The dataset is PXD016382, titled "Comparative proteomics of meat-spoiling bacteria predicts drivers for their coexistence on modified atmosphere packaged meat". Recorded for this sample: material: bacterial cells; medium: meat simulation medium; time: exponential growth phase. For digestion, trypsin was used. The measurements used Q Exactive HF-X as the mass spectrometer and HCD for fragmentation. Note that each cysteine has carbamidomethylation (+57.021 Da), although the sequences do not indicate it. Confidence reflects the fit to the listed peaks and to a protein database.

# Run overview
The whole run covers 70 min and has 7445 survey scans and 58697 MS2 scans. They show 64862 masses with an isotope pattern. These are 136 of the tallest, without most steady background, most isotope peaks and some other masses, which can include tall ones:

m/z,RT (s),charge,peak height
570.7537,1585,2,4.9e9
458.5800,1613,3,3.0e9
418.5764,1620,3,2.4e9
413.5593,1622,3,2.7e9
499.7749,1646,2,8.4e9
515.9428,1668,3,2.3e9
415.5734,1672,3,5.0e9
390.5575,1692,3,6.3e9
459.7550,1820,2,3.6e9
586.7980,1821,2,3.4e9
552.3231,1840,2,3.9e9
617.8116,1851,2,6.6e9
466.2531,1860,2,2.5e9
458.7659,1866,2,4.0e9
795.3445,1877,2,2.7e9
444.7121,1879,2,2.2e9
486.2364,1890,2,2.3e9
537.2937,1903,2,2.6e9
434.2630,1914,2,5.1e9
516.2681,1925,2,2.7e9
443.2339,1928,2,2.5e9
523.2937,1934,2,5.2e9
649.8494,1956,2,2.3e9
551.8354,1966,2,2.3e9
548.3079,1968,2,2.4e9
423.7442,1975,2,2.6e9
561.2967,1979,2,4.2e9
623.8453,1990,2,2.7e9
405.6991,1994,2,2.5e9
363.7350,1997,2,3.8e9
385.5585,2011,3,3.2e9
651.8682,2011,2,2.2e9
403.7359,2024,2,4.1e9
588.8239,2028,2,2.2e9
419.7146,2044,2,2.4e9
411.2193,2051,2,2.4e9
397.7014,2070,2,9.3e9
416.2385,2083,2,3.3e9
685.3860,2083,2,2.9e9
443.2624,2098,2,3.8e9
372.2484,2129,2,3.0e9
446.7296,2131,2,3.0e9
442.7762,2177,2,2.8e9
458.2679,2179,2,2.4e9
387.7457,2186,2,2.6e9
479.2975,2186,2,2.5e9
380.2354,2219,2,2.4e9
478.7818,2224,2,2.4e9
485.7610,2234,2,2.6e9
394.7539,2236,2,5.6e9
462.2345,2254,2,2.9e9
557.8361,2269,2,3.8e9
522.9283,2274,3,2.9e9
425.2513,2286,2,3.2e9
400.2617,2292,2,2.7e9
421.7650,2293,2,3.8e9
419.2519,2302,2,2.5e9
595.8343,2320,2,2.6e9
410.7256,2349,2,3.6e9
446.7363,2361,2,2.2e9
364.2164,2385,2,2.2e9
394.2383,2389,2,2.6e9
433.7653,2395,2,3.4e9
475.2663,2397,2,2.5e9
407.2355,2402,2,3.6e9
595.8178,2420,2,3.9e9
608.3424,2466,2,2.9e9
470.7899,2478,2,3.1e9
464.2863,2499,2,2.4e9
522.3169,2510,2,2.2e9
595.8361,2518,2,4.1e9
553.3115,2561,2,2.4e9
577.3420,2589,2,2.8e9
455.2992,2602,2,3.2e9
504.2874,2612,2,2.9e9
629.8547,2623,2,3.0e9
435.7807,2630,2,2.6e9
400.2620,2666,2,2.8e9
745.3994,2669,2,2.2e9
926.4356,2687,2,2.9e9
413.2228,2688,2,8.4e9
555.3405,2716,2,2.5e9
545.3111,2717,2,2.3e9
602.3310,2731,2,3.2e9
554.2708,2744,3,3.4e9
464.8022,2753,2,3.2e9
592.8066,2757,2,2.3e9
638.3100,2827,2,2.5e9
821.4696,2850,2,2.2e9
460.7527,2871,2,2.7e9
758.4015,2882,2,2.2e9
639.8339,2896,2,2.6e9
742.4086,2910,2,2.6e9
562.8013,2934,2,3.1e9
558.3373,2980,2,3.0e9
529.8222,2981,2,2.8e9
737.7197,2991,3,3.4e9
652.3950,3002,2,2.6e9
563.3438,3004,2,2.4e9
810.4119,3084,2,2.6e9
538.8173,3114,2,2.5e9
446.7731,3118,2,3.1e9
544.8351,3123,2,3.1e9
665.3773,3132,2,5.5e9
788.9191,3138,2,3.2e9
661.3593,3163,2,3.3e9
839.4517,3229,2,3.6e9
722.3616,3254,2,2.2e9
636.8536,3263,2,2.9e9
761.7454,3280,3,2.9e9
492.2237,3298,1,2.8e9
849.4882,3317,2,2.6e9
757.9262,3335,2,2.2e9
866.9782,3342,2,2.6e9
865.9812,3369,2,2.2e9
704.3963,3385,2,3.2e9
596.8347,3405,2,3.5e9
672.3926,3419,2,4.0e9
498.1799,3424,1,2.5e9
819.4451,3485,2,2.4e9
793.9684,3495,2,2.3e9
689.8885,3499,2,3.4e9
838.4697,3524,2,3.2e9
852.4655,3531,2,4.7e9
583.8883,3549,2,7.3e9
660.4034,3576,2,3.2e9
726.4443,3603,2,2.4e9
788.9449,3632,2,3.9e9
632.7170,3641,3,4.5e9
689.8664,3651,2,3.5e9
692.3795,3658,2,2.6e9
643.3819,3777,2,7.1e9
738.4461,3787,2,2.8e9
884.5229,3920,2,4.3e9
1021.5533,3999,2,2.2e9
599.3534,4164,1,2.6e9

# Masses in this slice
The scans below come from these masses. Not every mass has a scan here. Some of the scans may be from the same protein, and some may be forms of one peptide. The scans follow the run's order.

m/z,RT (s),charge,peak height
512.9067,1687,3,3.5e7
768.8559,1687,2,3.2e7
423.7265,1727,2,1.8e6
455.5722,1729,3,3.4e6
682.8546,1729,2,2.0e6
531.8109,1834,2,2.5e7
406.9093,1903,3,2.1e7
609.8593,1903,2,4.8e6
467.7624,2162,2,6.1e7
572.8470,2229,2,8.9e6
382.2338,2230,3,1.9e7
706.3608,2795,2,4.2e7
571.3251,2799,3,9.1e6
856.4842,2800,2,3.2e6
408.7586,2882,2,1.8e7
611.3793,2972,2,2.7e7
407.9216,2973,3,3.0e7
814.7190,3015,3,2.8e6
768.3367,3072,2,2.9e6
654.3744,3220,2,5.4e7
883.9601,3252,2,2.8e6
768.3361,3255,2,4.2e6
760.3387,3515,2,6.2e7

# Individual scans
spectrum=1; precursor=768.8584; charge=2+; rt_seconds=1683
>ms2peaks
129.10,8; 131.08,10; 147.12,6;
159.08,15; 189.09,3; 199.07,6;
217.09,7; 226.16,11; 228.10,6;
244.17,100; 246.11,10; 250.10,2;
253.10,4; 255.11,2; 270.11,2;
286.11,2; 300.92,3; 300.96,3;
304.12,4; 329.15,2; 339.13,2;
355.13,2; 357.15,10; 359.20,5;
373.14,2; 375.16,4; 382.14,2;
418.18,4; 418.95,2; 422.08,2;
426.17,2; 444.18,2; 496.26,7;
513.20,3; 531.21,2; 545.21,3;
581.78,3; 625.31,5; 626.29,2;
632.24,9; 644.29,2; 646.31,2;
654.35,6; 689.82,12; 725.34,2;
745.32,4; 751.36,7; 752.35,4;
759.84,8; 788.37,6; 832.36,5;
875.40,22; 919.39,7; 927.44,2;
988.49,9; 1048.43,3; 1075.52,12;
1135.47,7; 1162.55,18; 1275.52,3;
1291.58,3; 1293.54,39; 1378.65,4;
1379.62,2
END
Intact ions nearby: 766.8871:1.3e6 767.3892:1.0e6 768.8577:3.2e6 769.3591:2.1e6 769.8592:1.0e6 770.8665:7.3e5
Interpretation: SASESSLSYEHDPK
Confidence in the match: firm, 99%
Assignments:
ion	m/z
y1-H2O	129.10
a2	131.08
y1	147.12
b2	159.08
internal SE-CO	189.09
internal SE-H2O	199.07
internal SE	217.09
y2-H2O	226.16
b3-H2O	228.10
y2	244.17
b3	246.11
internal HD	253.10
internal SES-H2O	286.11
internal SES	304.12
b4-H2O	357.15
y3	359.20
b4	375.16
internal EHD	382.14
b5-H2O	444.18
y4	496.26
b6-H2O	531.21
internal YEHD	545.21
y10++	581.78
y5	625.31
b7-H2O	644.29
y11++	646.31
y12++	689.82
y13++	725.34
y6	788.37
y7	875.40
y8	988.49
y9	1075.52
y10	1162.55
b12-H2O	1275.52
b12	1293.54

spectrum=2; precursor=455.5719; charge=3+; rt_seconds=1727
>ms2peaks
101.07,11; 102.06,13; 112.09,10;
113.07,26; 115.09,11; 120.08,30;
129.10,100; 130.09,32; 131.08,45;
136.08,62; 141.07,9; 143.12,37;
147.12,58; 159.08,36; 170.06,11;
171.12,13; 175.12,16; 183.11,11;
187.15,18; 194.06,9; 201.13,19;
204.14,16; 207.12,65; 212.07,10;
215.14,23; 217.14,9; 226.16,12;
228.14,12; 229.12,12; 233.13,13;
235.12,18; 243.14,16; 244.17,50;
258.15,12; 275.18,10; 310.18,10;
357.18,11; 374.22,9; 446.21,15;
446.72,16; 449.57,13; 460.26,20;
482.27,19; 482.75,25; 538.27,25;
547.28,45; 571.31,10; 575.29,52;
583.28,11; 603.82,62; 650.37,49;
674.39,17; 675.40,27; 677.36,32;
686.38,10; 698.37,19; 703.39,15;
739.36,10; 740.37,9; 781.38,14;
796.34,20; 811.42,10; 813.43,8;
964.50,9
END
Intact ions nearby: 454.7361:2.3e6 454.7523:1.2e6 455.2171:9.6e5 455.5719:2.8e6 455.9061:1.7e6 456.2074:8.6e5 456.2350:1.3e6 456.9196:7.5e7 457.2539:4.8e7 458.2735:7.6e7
Interpretation: GTLENFKN(+0.98)GQQK
Confidence in the match: firm, 99%
Assignments:
ion	m/z
imm Q	101.07
imm E	102.06
imm F	120.08
y1-H2O	129.10
y1-NH3	130.09
a2	131.08
b2-H2O	141.07
y1	147.12
b2	159.08
a3	244.17
y2-NH3	258.15
y2	275.18
internal LEN	357.18
precursor-H2O+++	449.57
y4	460.26
y8++	482.75
y9-H2O++	538.27
y9++	547.28
y5	575.29
y10++	603.82
y6	703.39
y8	964.50

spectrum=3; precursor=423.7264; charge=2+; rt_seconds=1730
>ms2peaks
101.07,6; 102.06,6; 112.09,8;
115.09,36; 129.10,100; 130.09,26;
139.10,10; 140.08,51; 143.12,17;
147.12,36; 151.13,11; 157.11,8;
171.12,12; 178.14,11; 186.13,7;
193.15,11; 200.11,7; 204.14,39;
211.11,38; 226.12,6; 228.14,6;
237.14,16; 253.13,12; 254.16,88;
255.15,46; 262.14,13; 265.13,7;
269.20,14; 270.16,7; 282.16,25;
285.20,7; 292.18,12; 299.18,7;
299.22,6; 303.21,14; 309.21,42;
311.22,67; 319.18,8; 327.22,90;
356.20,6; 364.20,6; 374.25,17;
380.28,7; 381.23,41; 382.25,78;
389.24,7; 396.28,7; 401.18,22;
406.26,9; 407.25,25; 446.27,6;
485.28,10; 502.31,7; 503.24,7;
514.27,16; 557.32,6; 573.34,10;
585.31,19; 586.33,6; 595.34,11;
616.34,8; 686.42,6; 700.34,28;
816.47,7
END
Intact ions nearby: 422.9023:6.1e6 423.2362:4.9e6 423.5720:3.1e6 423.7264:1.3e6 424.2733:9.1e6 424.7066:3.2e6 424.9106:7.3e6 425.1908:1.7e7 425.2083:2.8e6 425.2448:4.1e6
Interpretation: EDRLADK
Confidence in the match: good, 90%
Assignments:
ion	m/z
a1	102.06
imm R-NH3	112.09
y1-H2O	129.10
y1-NH3	130.09
y1	147.12
y2	262.14
b3	401.18
y4	446.27
b4	514.27
b5	585.31
b6	700.34

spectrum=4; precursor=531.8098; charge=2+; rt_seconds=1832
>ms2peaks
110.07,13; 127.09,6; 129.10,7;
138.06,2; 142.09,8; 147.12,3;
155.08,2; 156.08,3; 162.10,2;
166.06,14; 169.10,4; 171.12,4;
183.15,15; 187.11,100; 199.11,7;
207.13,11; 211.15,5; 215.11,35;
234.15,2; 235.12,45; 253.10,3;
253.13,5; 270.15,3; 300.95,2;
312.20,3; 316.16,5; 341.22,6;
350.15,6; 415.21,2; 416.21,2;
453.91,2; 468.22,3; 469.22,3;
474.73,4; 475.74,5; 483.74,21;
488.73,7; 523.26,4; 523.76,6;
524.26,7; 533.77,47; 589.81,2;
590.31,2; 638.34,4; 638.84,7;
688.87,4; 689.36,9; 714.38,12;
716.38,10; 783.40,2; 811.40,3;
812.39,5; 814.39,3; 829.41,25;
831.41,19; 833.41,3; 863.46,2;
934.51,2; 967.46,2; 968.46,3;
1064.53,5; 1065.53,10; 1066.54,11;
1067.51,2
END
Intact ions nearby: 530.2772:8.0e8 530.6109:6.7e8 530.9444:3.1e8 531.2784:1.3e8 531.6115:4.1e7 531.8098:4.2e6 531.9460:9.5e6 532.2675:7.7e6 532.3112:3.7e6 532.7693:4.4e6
Interpretation: KALQMGSISK
Confidence in the match: good, 90%
Assignments:
ion	m/z
y1-H2O	129.10
y1	147.12
y2	234.15
b7	716.38
y8	863.46
y9	934.51

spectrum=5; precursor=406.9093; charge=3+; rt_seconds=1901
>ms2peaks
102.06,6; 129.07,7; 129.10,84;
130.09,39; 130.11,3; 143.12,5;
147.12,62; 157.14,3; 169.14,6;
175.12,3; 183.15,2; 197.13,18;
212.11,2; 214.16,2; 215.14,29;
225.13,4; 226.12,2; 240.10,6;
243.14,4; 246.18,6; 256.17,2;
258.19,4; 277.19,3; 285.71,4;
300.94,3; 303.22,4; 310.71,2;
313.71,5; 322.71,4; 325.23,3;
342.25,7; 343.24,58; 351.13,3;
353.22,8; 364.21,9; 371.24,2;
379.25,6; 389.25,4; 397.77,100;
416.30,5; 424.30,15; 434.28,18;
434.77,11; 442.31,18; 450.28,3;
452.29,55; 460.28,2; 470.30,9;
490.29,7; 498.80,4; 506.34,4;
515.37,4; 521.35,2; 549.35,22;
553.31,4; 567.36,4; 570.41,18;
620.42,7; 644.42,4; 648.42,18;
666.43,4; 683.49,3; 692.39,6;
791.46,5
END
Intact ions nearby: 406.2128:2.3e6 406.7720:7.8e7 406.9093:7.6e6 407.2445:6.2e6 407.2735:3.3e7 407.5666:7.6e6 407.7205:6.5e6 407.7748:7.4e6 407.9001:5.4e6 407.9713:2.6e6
Interpretation: LADKVTETTLK
Confidence in the match: firm, 99%
Assignments:
ion	m/z
imm E	102.06
y1-H2O	129.10
y1-NH3	130.09
y1	147.12
a2	157.14
y3-H2O	343.24
y8++	460.28
y10++	553.31
y6	692.39
y7	791.46
Likely co-fragmented peptide: ELKVPVK, charge 2, m/z 406.77; its peaks: b2 243.14, y2 246.18, y4 442.31, b4 470.30, b5 567.36, y5 570.41, b6 666.43, y6 683.49

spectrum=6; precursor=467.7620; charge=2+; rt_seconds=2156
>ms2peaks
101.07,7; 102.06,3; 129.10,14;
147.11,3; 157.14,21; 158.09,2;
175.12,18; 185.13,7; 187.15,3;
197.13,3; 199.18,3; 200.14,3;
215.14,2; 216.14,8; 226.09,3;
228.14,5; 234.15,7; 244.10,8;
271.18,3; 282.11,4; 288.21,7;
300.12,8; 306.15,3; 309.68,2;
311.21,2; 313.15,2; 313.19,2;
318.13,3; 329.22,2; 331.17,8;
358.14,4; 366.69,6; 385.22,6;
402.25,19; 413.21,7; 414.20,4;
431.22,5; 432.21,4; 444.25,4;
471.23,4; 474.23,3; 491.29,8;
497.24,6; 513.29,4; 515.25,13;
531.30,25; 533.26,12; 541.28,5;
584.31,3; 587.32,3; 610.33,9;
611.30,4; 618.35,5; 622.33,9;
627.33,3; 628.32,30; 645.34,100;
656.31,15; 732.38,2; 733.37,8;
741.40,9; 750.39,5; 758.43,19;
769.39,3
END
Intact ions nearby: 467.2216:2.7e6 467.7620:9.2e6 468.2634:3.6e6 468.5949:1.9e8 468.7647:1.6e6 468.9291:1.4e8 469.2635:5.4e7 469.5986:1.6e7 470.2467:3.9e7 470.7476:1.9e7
Interpretation: ALQMGSISK
Confidence in the match: firm, 99%
Assignments:
ion	m/z
imm Q	101.07
y1-H2O	129.10
y1	147.11
a2	157.14
b2	185.13
y2-H2O	216.14
y2	234.15
b3	313.19
y3-H2O	329.22
y7-H2O++	366.69
y5	491.29
y6	622.33
y7-H2O	732.38
y7-NH3	733.37
y7	750.39

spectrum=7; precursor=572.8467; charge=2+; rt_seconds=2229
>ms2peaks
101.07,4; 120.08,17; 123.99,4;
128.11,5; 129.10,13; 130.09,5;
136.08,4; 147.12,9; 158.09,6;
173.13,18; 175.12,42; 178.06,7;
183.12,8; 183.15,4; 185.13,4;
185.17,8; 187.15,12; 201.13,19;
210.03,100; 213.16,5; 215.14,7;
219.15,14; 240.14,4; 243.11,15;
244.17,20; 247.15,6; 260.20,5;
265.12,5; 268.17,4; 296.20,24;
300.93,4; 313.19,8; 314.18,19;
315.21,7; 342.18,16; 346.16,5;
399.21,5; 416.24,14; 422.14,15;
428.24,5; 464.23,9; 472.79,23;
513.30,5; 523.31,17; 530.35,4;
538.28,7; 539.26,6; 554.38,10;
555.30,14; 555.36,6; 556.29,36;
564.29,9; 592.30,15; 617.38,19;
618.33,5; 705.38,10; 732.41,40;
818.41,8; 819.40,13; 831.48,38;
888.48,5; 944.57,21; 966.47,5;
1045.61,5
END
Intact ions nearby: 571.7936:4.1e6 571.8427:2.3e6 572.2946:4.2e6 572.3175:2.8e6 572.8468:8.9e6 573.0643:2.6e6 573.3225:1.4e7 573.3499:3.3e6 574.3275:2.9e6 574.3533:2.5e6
Interpretation: VTIVDSLNKR
Confidence in the match: firm, 99%
Assignments:
ion	m/z
y1-NH3	158.09
a2	173.13
y1	175.12
b2-H2O	183.12
b2	201.13
b3-H2O	296.20
y7++	416.24
y8++	472.79
y9++	523.31
y4	530.35
y5	617.38
y6	732.41
y7	831.48
y8	944.57
y9	1045.61

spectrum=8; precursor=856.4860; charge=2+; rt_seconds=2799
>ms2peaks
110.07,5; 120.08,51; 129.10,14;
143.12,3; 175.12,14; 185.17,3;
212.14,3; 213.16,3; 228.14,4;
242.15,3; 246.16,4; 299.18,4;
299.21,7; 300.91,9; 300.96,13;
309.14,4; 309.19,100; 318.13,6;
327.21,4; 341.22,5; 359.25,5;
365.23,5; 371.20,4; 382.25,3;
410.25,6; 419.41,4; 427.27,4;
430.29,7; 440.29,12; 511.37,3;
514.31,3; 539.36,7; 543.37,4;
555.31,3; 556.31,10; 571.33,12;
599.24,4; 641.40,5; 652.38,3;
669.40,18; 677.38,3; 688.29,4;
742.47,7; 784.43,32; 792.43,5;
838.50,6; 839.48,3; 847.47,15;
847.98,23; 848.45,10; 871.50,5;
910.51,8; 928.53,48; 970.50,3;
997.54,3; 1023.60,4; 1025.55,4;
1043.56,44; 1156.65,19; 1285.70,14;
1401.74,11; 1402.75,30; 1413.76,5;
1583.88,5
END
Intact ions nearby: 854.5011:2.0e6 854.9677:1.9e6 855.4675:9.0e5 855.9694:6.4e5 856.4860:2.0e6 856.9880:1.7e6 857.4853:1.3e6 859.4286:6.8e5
Interpretation: KGLQELN(+0.98)GEQALALAR
Confidence in the match: firm, 99%
Assignments:
ion	m/z
y1	175.12
y2	246.16
internal GLQ	299.18
b3	299.21
y3	359.25
internal LQE	371.20
b4-NH3	410.25
b4	427.27
y4	430.29
y5	543.37
b5	556.31
a6	641.40
b6-NH3	652.38
b6	669.40
y7	742.47
b7	784.43
y15++	792.43
precursor-H2O++	847.47
precursor-NH3++	847.98
y8	871.50
y9	928.53
b9	970.50
y10-H2O	1025.55
y10	1043.56
y11	1156.65
y12	1285.70
y13	1413.76
y15	1583.88

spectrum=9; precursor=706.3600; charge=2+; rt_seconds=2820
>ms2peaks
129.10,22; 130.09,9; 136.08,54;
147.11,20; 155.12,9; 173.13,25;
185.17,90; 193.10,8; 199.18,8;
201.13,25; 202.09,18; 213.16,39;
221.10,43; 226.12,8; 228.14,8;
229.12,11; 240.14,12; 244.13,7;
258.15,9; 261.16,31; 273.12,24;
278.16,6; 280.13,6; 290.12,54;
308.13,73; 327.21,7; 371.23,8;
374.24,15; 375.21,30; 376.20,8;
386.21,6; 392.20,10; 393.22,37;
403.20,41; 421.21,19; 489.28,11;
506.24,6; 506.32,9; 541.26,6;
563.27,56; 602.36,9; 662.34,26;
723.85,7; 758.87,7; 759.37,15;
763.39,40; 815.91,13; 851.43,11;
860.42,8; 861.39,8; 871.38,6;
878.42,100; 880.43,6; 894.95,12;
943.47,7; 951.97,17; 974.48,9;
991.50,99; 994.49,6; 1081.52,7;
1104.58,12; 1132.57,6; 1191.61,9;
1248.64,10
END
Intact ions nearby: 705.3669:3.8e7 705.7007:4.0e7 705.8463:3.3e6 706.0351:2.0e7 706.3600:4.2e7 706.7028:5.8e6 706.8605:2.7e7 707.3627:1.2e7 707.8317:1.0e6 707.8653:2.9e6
Interpretation: YGSIIDTVGNNMK
Confidence in the match: firm, 99%
Assignments:
ion	m/z
y1-H2O	129.10
y1-NH3	130.09
imm Y	136.08
y1	147.11
internal SI-CO	173.13
a2	193.10
internal SI	201.13
b2	221.10
internal ID	229.12
internal GSI-H2O	240.14
internal GSI	258.15
y2	278.16
a3	280.13
b3-H2O	290.12
b3	308.13
internal GSII	371.23
y3	392.20
a4	393.22
b4-H2O	403.20
b4	421.21
y4	506.24
y5	563.27
y6	662.34
y7	763.39
y8-NH3	861.39
y8	878.42
y9-NH3	974.48
y9	991.50
y10	1104.58
y11	1191.61
y12	1248.64

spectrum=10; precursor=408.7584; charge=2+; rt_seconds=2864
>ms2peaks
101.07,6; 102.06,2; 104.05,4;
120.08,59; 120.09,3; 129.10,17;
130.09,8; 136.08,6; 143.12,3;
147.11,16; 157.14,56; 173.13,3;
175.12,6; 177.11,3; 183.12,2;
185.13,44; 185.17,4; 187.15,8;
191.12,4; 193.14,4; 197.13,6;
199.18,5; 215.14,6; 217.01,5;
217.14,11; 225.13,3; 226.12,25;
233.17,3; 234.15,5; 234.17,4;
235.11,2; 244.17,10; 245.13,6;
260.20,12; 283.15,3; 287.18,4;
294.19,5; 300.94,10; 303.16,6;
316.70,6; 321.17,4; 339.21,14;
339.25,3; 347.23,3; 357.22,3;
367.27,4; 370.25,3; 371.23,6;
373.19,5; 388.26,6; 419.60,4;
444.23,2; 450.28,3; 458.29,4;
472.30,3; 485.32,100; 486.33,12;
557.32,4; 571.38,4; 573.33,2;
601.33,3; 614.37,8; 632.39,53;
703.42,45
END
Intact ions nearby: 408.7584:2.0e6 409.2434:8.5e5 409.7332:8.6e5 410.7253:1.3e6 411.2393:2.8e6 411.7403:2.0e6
Interpretation: IAFPQLK
Confidence in the match: firm, 99%
Assignments:
ion	m/z
imm Q	101.07
imm F	120.08
y1-H2O	129.10
y1-NH3	130.09
y1	147.11
a2	157.14
b2	185.13
internal PQ	226.12
internal FP	245.13
y2	260.20
y5++	316.70
internal PQL	339.21
y3-H2O	370.25
y3-NH3	371.23
internal FPQ	373.19
y3	388.26
internal AFPQ	444.23
y4	485.32
b5	557.32
y5	632.39
y6	703.42

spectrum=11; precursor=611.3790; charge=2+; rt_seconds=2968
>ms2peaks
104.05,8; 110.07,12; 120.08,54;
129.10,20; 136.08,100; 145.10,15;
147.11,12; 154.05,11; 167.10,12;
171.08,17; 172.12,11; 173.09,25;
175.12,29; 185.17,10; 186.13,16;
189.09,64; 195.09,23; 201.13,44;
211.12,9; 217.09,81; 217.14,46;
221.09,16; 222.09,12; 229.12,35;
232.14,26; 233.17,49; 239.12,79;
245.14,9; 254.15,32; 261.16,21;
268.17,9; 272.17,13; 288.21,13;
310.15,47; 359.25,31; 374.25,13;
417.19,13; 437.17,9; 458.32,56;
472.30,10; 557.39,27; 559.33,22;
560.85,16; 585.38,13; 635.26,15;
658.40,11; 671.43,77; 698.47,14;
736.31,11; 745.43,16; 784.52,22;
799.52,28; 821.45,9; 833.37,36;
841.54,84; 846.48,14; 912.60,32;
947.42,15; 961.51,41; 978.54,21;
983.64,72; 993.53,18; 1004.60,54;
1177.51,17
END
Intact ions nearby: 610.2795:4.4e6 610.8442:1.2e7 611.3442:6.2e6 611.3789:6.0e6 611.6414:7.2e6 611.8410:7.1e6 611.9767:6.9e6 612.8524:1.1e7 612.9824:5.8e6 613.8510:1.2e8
Interpretation: THALTLLSIPR
Confidence in the match: firm, 99%
Assignments:
ion	m/z
imm H	110.07
y1	175.12
a2	211.12
b2	239.12
b3	310.15
y4	472.30
y10++	560.85
y5	585.38
y6	698.47
y7	799.52
y8	912.60
y9	983.64
Likely co-fragmented peptide: SEYGLNVVAIR, charge 2, m/z 610.84; its peaks: b2 217.09, y2 288.21, y3 359.25, b4 437.17, y4 458.32, y5 557.39, y6 671.43, y7 784.52, y8 841.54, y9 1004.60

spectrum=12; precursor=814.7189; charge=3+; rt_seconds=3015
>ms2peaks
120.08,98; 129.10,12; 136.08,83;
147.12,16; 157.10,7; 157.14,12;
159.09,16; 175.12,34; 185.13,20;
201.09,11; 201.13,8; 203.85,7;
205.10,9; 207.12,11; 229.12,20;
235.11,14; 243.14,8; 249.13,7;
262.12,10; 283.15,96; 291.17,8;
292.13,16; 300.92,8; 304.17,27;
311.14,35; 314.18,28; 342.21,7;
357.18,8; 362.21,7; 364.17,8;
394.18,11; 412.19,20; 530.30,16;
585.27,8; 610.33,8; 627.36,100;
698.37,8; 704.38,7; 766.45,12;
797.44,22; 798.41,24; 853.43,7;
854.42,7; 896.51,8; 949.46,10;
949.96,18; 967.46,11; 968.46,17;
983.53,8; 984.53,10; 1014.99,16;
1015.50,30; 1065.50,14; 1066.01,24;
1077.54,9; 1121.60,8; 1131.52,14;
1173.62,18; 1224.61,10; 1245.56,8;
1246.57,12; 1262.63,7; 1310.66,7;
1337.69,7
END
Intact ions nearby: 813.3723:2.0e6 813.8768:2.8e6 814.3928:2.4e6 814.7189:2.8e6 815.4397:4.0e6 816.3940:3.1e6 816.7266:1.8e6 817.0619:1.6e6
Interpretation: YFTMGTNEWHSATTWPPANTK via the M+2 peak
Confidence in the match: good, 90%
Assignments:
ion	m/z
imm F	120.08
y1-H2O	129.10
imm Y	136.08
y1	147.12
imm W	159.09
internal FT	249.13
a2	283.15
b2	311.14
y3	362.21
b3-H2O	394.18
b3	412.19
y5	530.30
y6-NH3	610.33
y6	627.36
y17++	949.46
y17++ 13C	949.96
y19++	1065.50
y19++ 13C	1066.01
y11	1173.62
y12	1310.66

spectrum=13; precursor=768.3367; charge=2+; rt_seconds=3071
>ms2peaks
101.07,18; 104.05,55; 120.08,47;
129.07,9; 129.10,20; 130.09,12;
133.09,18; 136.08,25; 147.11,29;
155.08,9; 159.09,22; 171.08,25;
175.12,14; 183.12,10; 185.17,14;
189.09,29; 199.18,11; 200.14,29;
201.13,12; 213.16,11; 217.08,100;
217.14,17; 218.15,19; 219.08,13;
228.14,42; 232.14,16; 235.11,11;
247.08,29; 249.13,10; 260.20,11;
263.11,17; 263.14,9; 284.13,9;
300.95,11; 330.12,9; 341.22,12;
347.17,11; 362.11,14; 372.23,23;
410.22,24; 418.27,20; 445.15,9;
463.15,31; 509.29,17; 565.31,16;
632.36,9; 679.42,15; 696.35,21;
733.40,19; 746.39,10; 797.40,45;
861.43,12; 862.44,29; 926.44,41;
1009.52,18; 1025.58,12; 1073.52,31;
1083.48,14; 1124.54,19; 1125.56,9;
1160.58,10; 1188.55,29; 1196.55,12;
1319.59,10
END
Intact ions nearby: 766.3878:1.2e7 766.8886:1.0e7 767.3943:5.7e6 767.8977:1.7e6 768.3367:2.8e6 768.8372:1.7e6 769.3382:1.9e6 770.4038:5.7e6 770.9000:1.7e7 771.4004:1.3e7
Interpretation: TDMDFETMM(+15.99)SLAK
Confidence in the match: good, 95%
Assignments:
ion	m/z
imm M	104.05
imm F	120.08
y1-H2O	129.10
y1-NH3	130.09
y1	147.11
a2	189.09
y2-H2O	200.14
y2-NH3	201.13
b2	217.08
y2	218.15
internal DM-CO	219.08
internal DF-CO	235.11
internal DM	247.08
internal DF	263.11
b3-H2O	330.12
internal DMD	362.11
y4	418.27
b4	463.15
y5	565.31
y6-CH4SO	632.36
y6	696.35
y7-CH4SO	733.40
y7	797.40
y8-CH4SO	862.44
y8	926.44
y9-CH4SO	1009.52
y9	1073.52
y10-CH4SO	1124.54
y10	1188.55
y11	1319.59

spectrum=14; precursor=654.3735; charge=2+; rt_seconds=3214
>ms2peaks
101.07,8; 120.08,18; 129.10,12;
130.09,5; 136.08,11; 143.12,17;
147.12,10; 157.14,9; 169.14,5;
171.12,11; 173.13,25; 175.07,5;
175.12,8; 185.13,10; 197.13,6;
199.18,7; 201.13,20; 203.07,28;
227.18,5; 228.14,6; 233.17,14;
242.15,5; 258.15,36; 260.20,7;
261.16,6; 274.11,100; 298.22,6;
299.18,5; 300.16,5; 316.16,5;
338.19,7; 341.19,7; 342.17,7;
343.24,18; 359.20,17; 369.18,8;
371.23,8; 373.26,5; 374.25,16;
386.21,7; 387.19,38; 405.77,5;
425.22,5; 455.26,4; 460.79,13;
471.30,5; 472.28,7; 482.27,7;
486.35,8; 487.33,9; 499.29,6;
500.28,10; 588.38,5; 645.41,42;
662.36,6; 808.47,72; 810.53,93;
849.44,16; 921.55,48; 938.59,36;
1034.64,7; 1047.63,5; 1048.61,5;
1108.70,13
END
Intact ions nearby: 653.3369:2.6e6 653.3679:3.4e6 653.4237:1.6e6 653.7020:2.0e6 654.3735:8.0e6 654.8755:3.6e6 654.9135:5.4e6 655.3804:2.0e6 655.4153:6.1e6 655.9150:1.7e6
Interpretation: SDALLYGTLNIK
Confidence in the match: firm, 99%
Assignments:
ion	m/z
y1-H2O	129.10
y1-NH3	130.09
imm Y	136.08
y1	147.12
a2	175.07
b2	203.07
y2	260.20
b3	274.11
internal ALL	298.22
internal DAL	300.16
a4	359.20
b4-H2O	369.18
y3	374.25
internal GTLN	386.21
b4	387.19
a5	472.28
b5-H2O	482.27
y4	487.33
b5	500.28
y5	588.38
y6	645.41
y7	808.47
y8	921.55
y9	1034.64
Likely co-fragmented peptide: SLGIQPNILVVR, charge 2, m/z 654.91; its peaks: y1 175.12, b2 201.13, b3 258.15, b4 371.23, y3 373.26, y4 486.35, b5 499.29, y7 810.53, y8 938.59, y10 1108.70

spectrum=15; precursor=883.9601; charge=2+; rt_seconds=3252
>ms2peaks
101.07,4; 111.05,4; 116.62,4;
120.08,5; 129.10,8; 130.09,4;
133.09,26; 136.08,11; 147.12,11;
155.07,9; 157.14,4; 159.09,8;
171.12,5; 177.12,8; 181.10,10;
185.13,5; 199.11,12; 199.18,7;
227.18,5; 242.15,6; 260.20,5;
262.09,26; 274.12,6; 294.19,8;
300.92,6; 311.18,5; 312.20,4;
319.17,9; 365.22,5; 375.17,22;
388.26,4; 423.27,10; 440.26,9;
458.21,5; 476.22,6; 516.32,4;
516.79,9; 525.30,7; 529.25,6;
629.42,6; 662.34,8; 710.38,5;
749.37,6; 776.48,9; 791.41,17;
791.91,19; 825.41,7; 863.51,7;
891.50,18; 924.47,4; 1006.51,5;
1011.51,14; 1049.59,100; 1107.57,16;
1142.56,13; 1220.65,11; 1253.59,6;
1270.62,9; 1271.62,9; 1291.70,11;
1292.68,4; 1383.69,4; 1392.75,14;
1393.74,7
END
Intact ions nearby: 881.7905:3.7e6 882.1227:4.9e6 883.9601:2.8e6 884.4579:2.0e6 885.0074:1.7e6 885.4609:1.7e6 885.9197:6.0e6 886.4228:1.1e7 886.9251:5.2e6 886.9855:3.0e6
Interpretation: M(+15.99)NLTAITDPEEIYLK
Confidence in the match: firm, 99%
Assignments:
ion	m/z
y1-H2O	129.10
y1-NH3	130.09
imm Y	136.08
y1	147.12
y2	260.20
b2	262.09
b3-CH4SO	311.18
b3	375.17
y3	423.27
b4-H2O	458.21
b4	476.22
b5-H2O	529.25
y7	891.50
y8	1006.51
y9	1107.57
y10	1220.65
y11	1291.70
y12	1392.75
Likely co-fragmented peptide: IAPTIQMSVDTADYLK, charge 2, m/z 883.47; its peaks: b2 185.13, y6 710.38, y7 825.41, y9 1011.51, y10 1142.56, y11 1270.62

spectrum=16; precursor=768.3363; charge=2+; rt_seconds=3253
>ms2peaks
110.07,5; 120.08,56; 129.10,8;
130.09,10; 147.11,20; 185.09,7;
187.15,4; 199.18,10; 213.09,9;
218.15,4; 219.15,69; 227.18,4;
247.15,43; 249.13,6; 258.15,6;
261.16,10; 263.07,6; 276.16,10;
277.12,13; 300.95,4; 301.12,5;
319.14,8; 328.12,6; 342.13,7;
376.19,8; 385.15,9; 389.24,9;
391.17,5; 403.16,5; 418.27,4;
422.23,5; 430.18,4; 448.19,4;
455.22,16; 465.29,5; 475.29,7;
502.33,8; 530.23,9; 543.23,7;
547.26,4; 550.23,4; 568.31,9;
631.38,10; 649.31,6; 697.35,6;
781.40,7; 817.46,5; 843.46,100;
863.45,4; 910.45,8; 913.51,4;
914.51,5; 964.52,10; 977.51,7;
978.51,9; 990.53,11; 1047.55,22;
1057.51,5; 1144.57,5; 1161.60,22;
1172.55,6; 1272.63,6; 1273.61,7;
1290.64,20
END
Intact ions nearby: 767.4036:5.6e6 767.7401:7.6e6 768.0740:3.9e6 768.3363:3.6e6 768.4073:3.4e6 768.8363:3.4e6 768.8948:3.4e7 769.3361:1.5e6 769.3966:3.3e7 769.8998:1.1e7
Same precursor as scan 13, but 3 min later. A modification may sit on another residue here, which would move the fragments between the two sites. The peaks in common include scan 13's y1, y2 and y4.
Interpretation: TDM(+15.99)DFETMMSLAK
Confidence in the match: firm, 99%
Assignments:
ion	m/z
imm F	120.08
y1-H2O	129.10
y1-NH3	130.09
y1	147.11
y2	218.15
y4	418.27
y7	781.40
y8	910.45
y9	1057.51
y10	1172.55
Likely co-fragmented peptide: VFENGFPDELIEK, charge 2, m/z 768.89; its peaks: b2 247.15, y2 276.16, b3 376.19, y3 389.24, y4 502.33, b5 547.26, y7 843.46, y8 990.53, y9 1047.55, y10 1161.60, y11 1290.64

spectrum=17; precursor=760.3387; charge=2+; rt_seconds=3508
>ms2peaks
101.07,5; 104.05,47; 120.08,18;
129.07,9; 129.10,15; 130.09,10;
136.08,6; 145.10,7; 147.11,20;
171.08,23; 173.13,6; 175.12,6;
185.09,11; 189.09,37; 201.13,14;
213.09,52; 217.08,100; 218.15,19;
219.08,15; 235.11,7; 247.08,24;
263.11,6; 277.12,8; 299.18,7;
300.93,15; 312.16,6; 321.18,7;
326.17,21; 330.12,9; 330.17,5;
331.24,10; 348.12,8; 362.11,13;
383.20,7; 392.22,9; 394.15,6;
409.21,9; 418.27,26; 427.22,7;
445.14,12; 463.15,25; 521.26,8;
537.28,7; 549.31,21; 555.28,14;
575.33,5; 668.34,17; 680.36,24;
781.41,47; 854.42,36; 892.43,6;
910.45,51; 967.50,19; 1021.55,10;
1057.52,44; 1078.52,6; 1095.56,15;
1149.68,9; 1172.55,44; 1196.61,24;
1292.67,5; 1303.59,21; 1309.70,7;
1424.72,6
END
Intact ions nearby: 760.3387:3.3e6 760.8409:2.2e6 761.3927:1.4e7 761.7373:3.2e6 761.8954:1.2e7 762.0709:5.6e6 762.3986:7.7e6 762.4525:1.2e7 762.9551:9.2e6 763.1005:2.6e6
Against scan 16, the neutral mass is about 16.00 Da lighter. The peaks in common include scan 16's y1, y2, y4, y7, y8, y9 and y10.
Interpretation: TDMDFETMMSLAK
Confidence in the match: firm, 99%
Assignments:
ion	m/z
imm M	104.05
imm F	120.08
y1-H2O	129.10
y1-NH3	130.09
y1	147.11
a2	189.09
y2-NH3	201.13
b2	217.08
y2	218.15
internal MS	219.08
internal DF-CO	235.11
internal DM	247.08
internal DF	263.11
internal FE	277.12
b3-H2O	330.12
y3	331.24
b3	348.12
internal DMD	362.11
internal MDF	394.15
y4	418.27
b4-H2O	445.14
b4	463.15
y5	549.31
y6	680.36
y7	781.41
y8-H2O	892.43
y8	910.45
y9	1057.52
y10	1172.55
y11	1303.59

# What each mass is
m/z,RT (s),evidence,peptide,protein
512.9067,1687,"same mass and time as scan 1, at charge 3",SASESSLSYEHDPK,Acyl esterase (A0A1D2M052)
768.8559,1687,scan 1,SASESSLSYEHDPK,Acyl esterase (A0A1D2M052)
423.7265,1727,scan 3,EDRLADK,Uncharacterized protein (A0A2X0QBR7)
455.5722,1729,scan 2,GTLENFKN(+0.98)GQQK,Acyl esterase (A0A1D2M052)
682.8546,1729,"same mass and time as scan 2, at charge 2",GTLENFKN(+0.98)GQQK,Acyl esterase (A0A1D2M052)
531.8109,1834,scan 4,KALQMGSISK,LytR family transcriptional regulator (A0A1D2LB03)
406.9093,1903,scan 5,LADKVTETTLK,Uncharacterized protein (A0A2X0QBR7)
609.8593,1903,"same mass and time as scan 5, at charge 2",LADKVTETTLK,Uncharacterized protein (A0A2X0QBR7)
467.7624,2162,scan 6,ALQMGSISK,LytR family transcriptional regulator (A0A1D2LB03)
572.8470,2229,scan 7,VTIVDSLNKR,rsmG
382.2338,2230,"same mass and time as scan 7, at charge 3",VTIVDSLNKR,rsmG
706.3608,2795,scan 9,YGSIIDTVGNNMK,LytR family transcriptional regulator (A0A1D2LB03)
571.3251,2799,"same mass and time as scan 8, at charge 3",KGLQELN(+0.98)GEQALALAR,LytR family transcriptional regulator (A0A1D2LB03)
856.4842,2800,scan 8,KGLQELN(+0.98)GEQALALAR,LytR family transcriptional regulator (A0A1D2LB03)
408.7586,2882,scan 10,IAFPQLK,rsmG
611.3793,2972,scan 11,THALTLLSIPR,LytR family transcriptional regulator (A0A1D2LB03)
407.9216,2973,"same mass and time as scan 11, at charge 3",THALTLLSIPR,LytR family transcriptional regulator (A0A1D2LB03)
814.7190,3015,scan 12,YFTMGTNEWHSATTWPPANTK via the M+2 peak,Acyl esterase (A0A1D2M052)
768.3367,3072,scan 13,TDMDFETMM(+15.99)SLAK,LytR family transcriptional regulator (A0A1D2LB03)
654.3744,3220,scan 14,SDALLYGTLNIK,LytR family transcriptional regulator (A0A1D2LB03)
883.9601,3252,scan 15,M(+15.99)NLTAITDPEEIYLK,rsmG
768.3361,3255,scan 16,TDM(+15.99)DFETMMSLAK,LytR family transcriptional regulator (A0A1D2LB03)
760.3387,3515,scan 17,TDMDFETMMSLAK,LytR family transcriptional regulator (A0A1D2LB03)

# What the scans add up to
- Scans 1, 2 and 12: 3 peptides of Acyl esterase (CNY62_05980, A0A1D2M052). These scans cover residues 259-270, 328-348 and 364-377 of its 545 residues.
- Scans 3 and 5: 2 peptides of Uncharacterized protein (BTBSAS_10152, A0A2X0QBR7). These scans cover residues 58-71 of its 229 residues.
- Scans 4, 6, 8, 9, 11, 13, 14, 16 and 17: 7 peptides of LytR family transcriptional regulator (CNY62_07020, A0A1D2LB03). These scans cover residues 96-118, 206-221 and 245-280 of its 359 residues.
- Scans 7, 10 and 15: 3 peptides of Ribosomal RNA small subunit methyltransferase G (rsmG, A0A1D2KFJ5). These scans cover residues 39-53 and 89-105 of its 238 residues.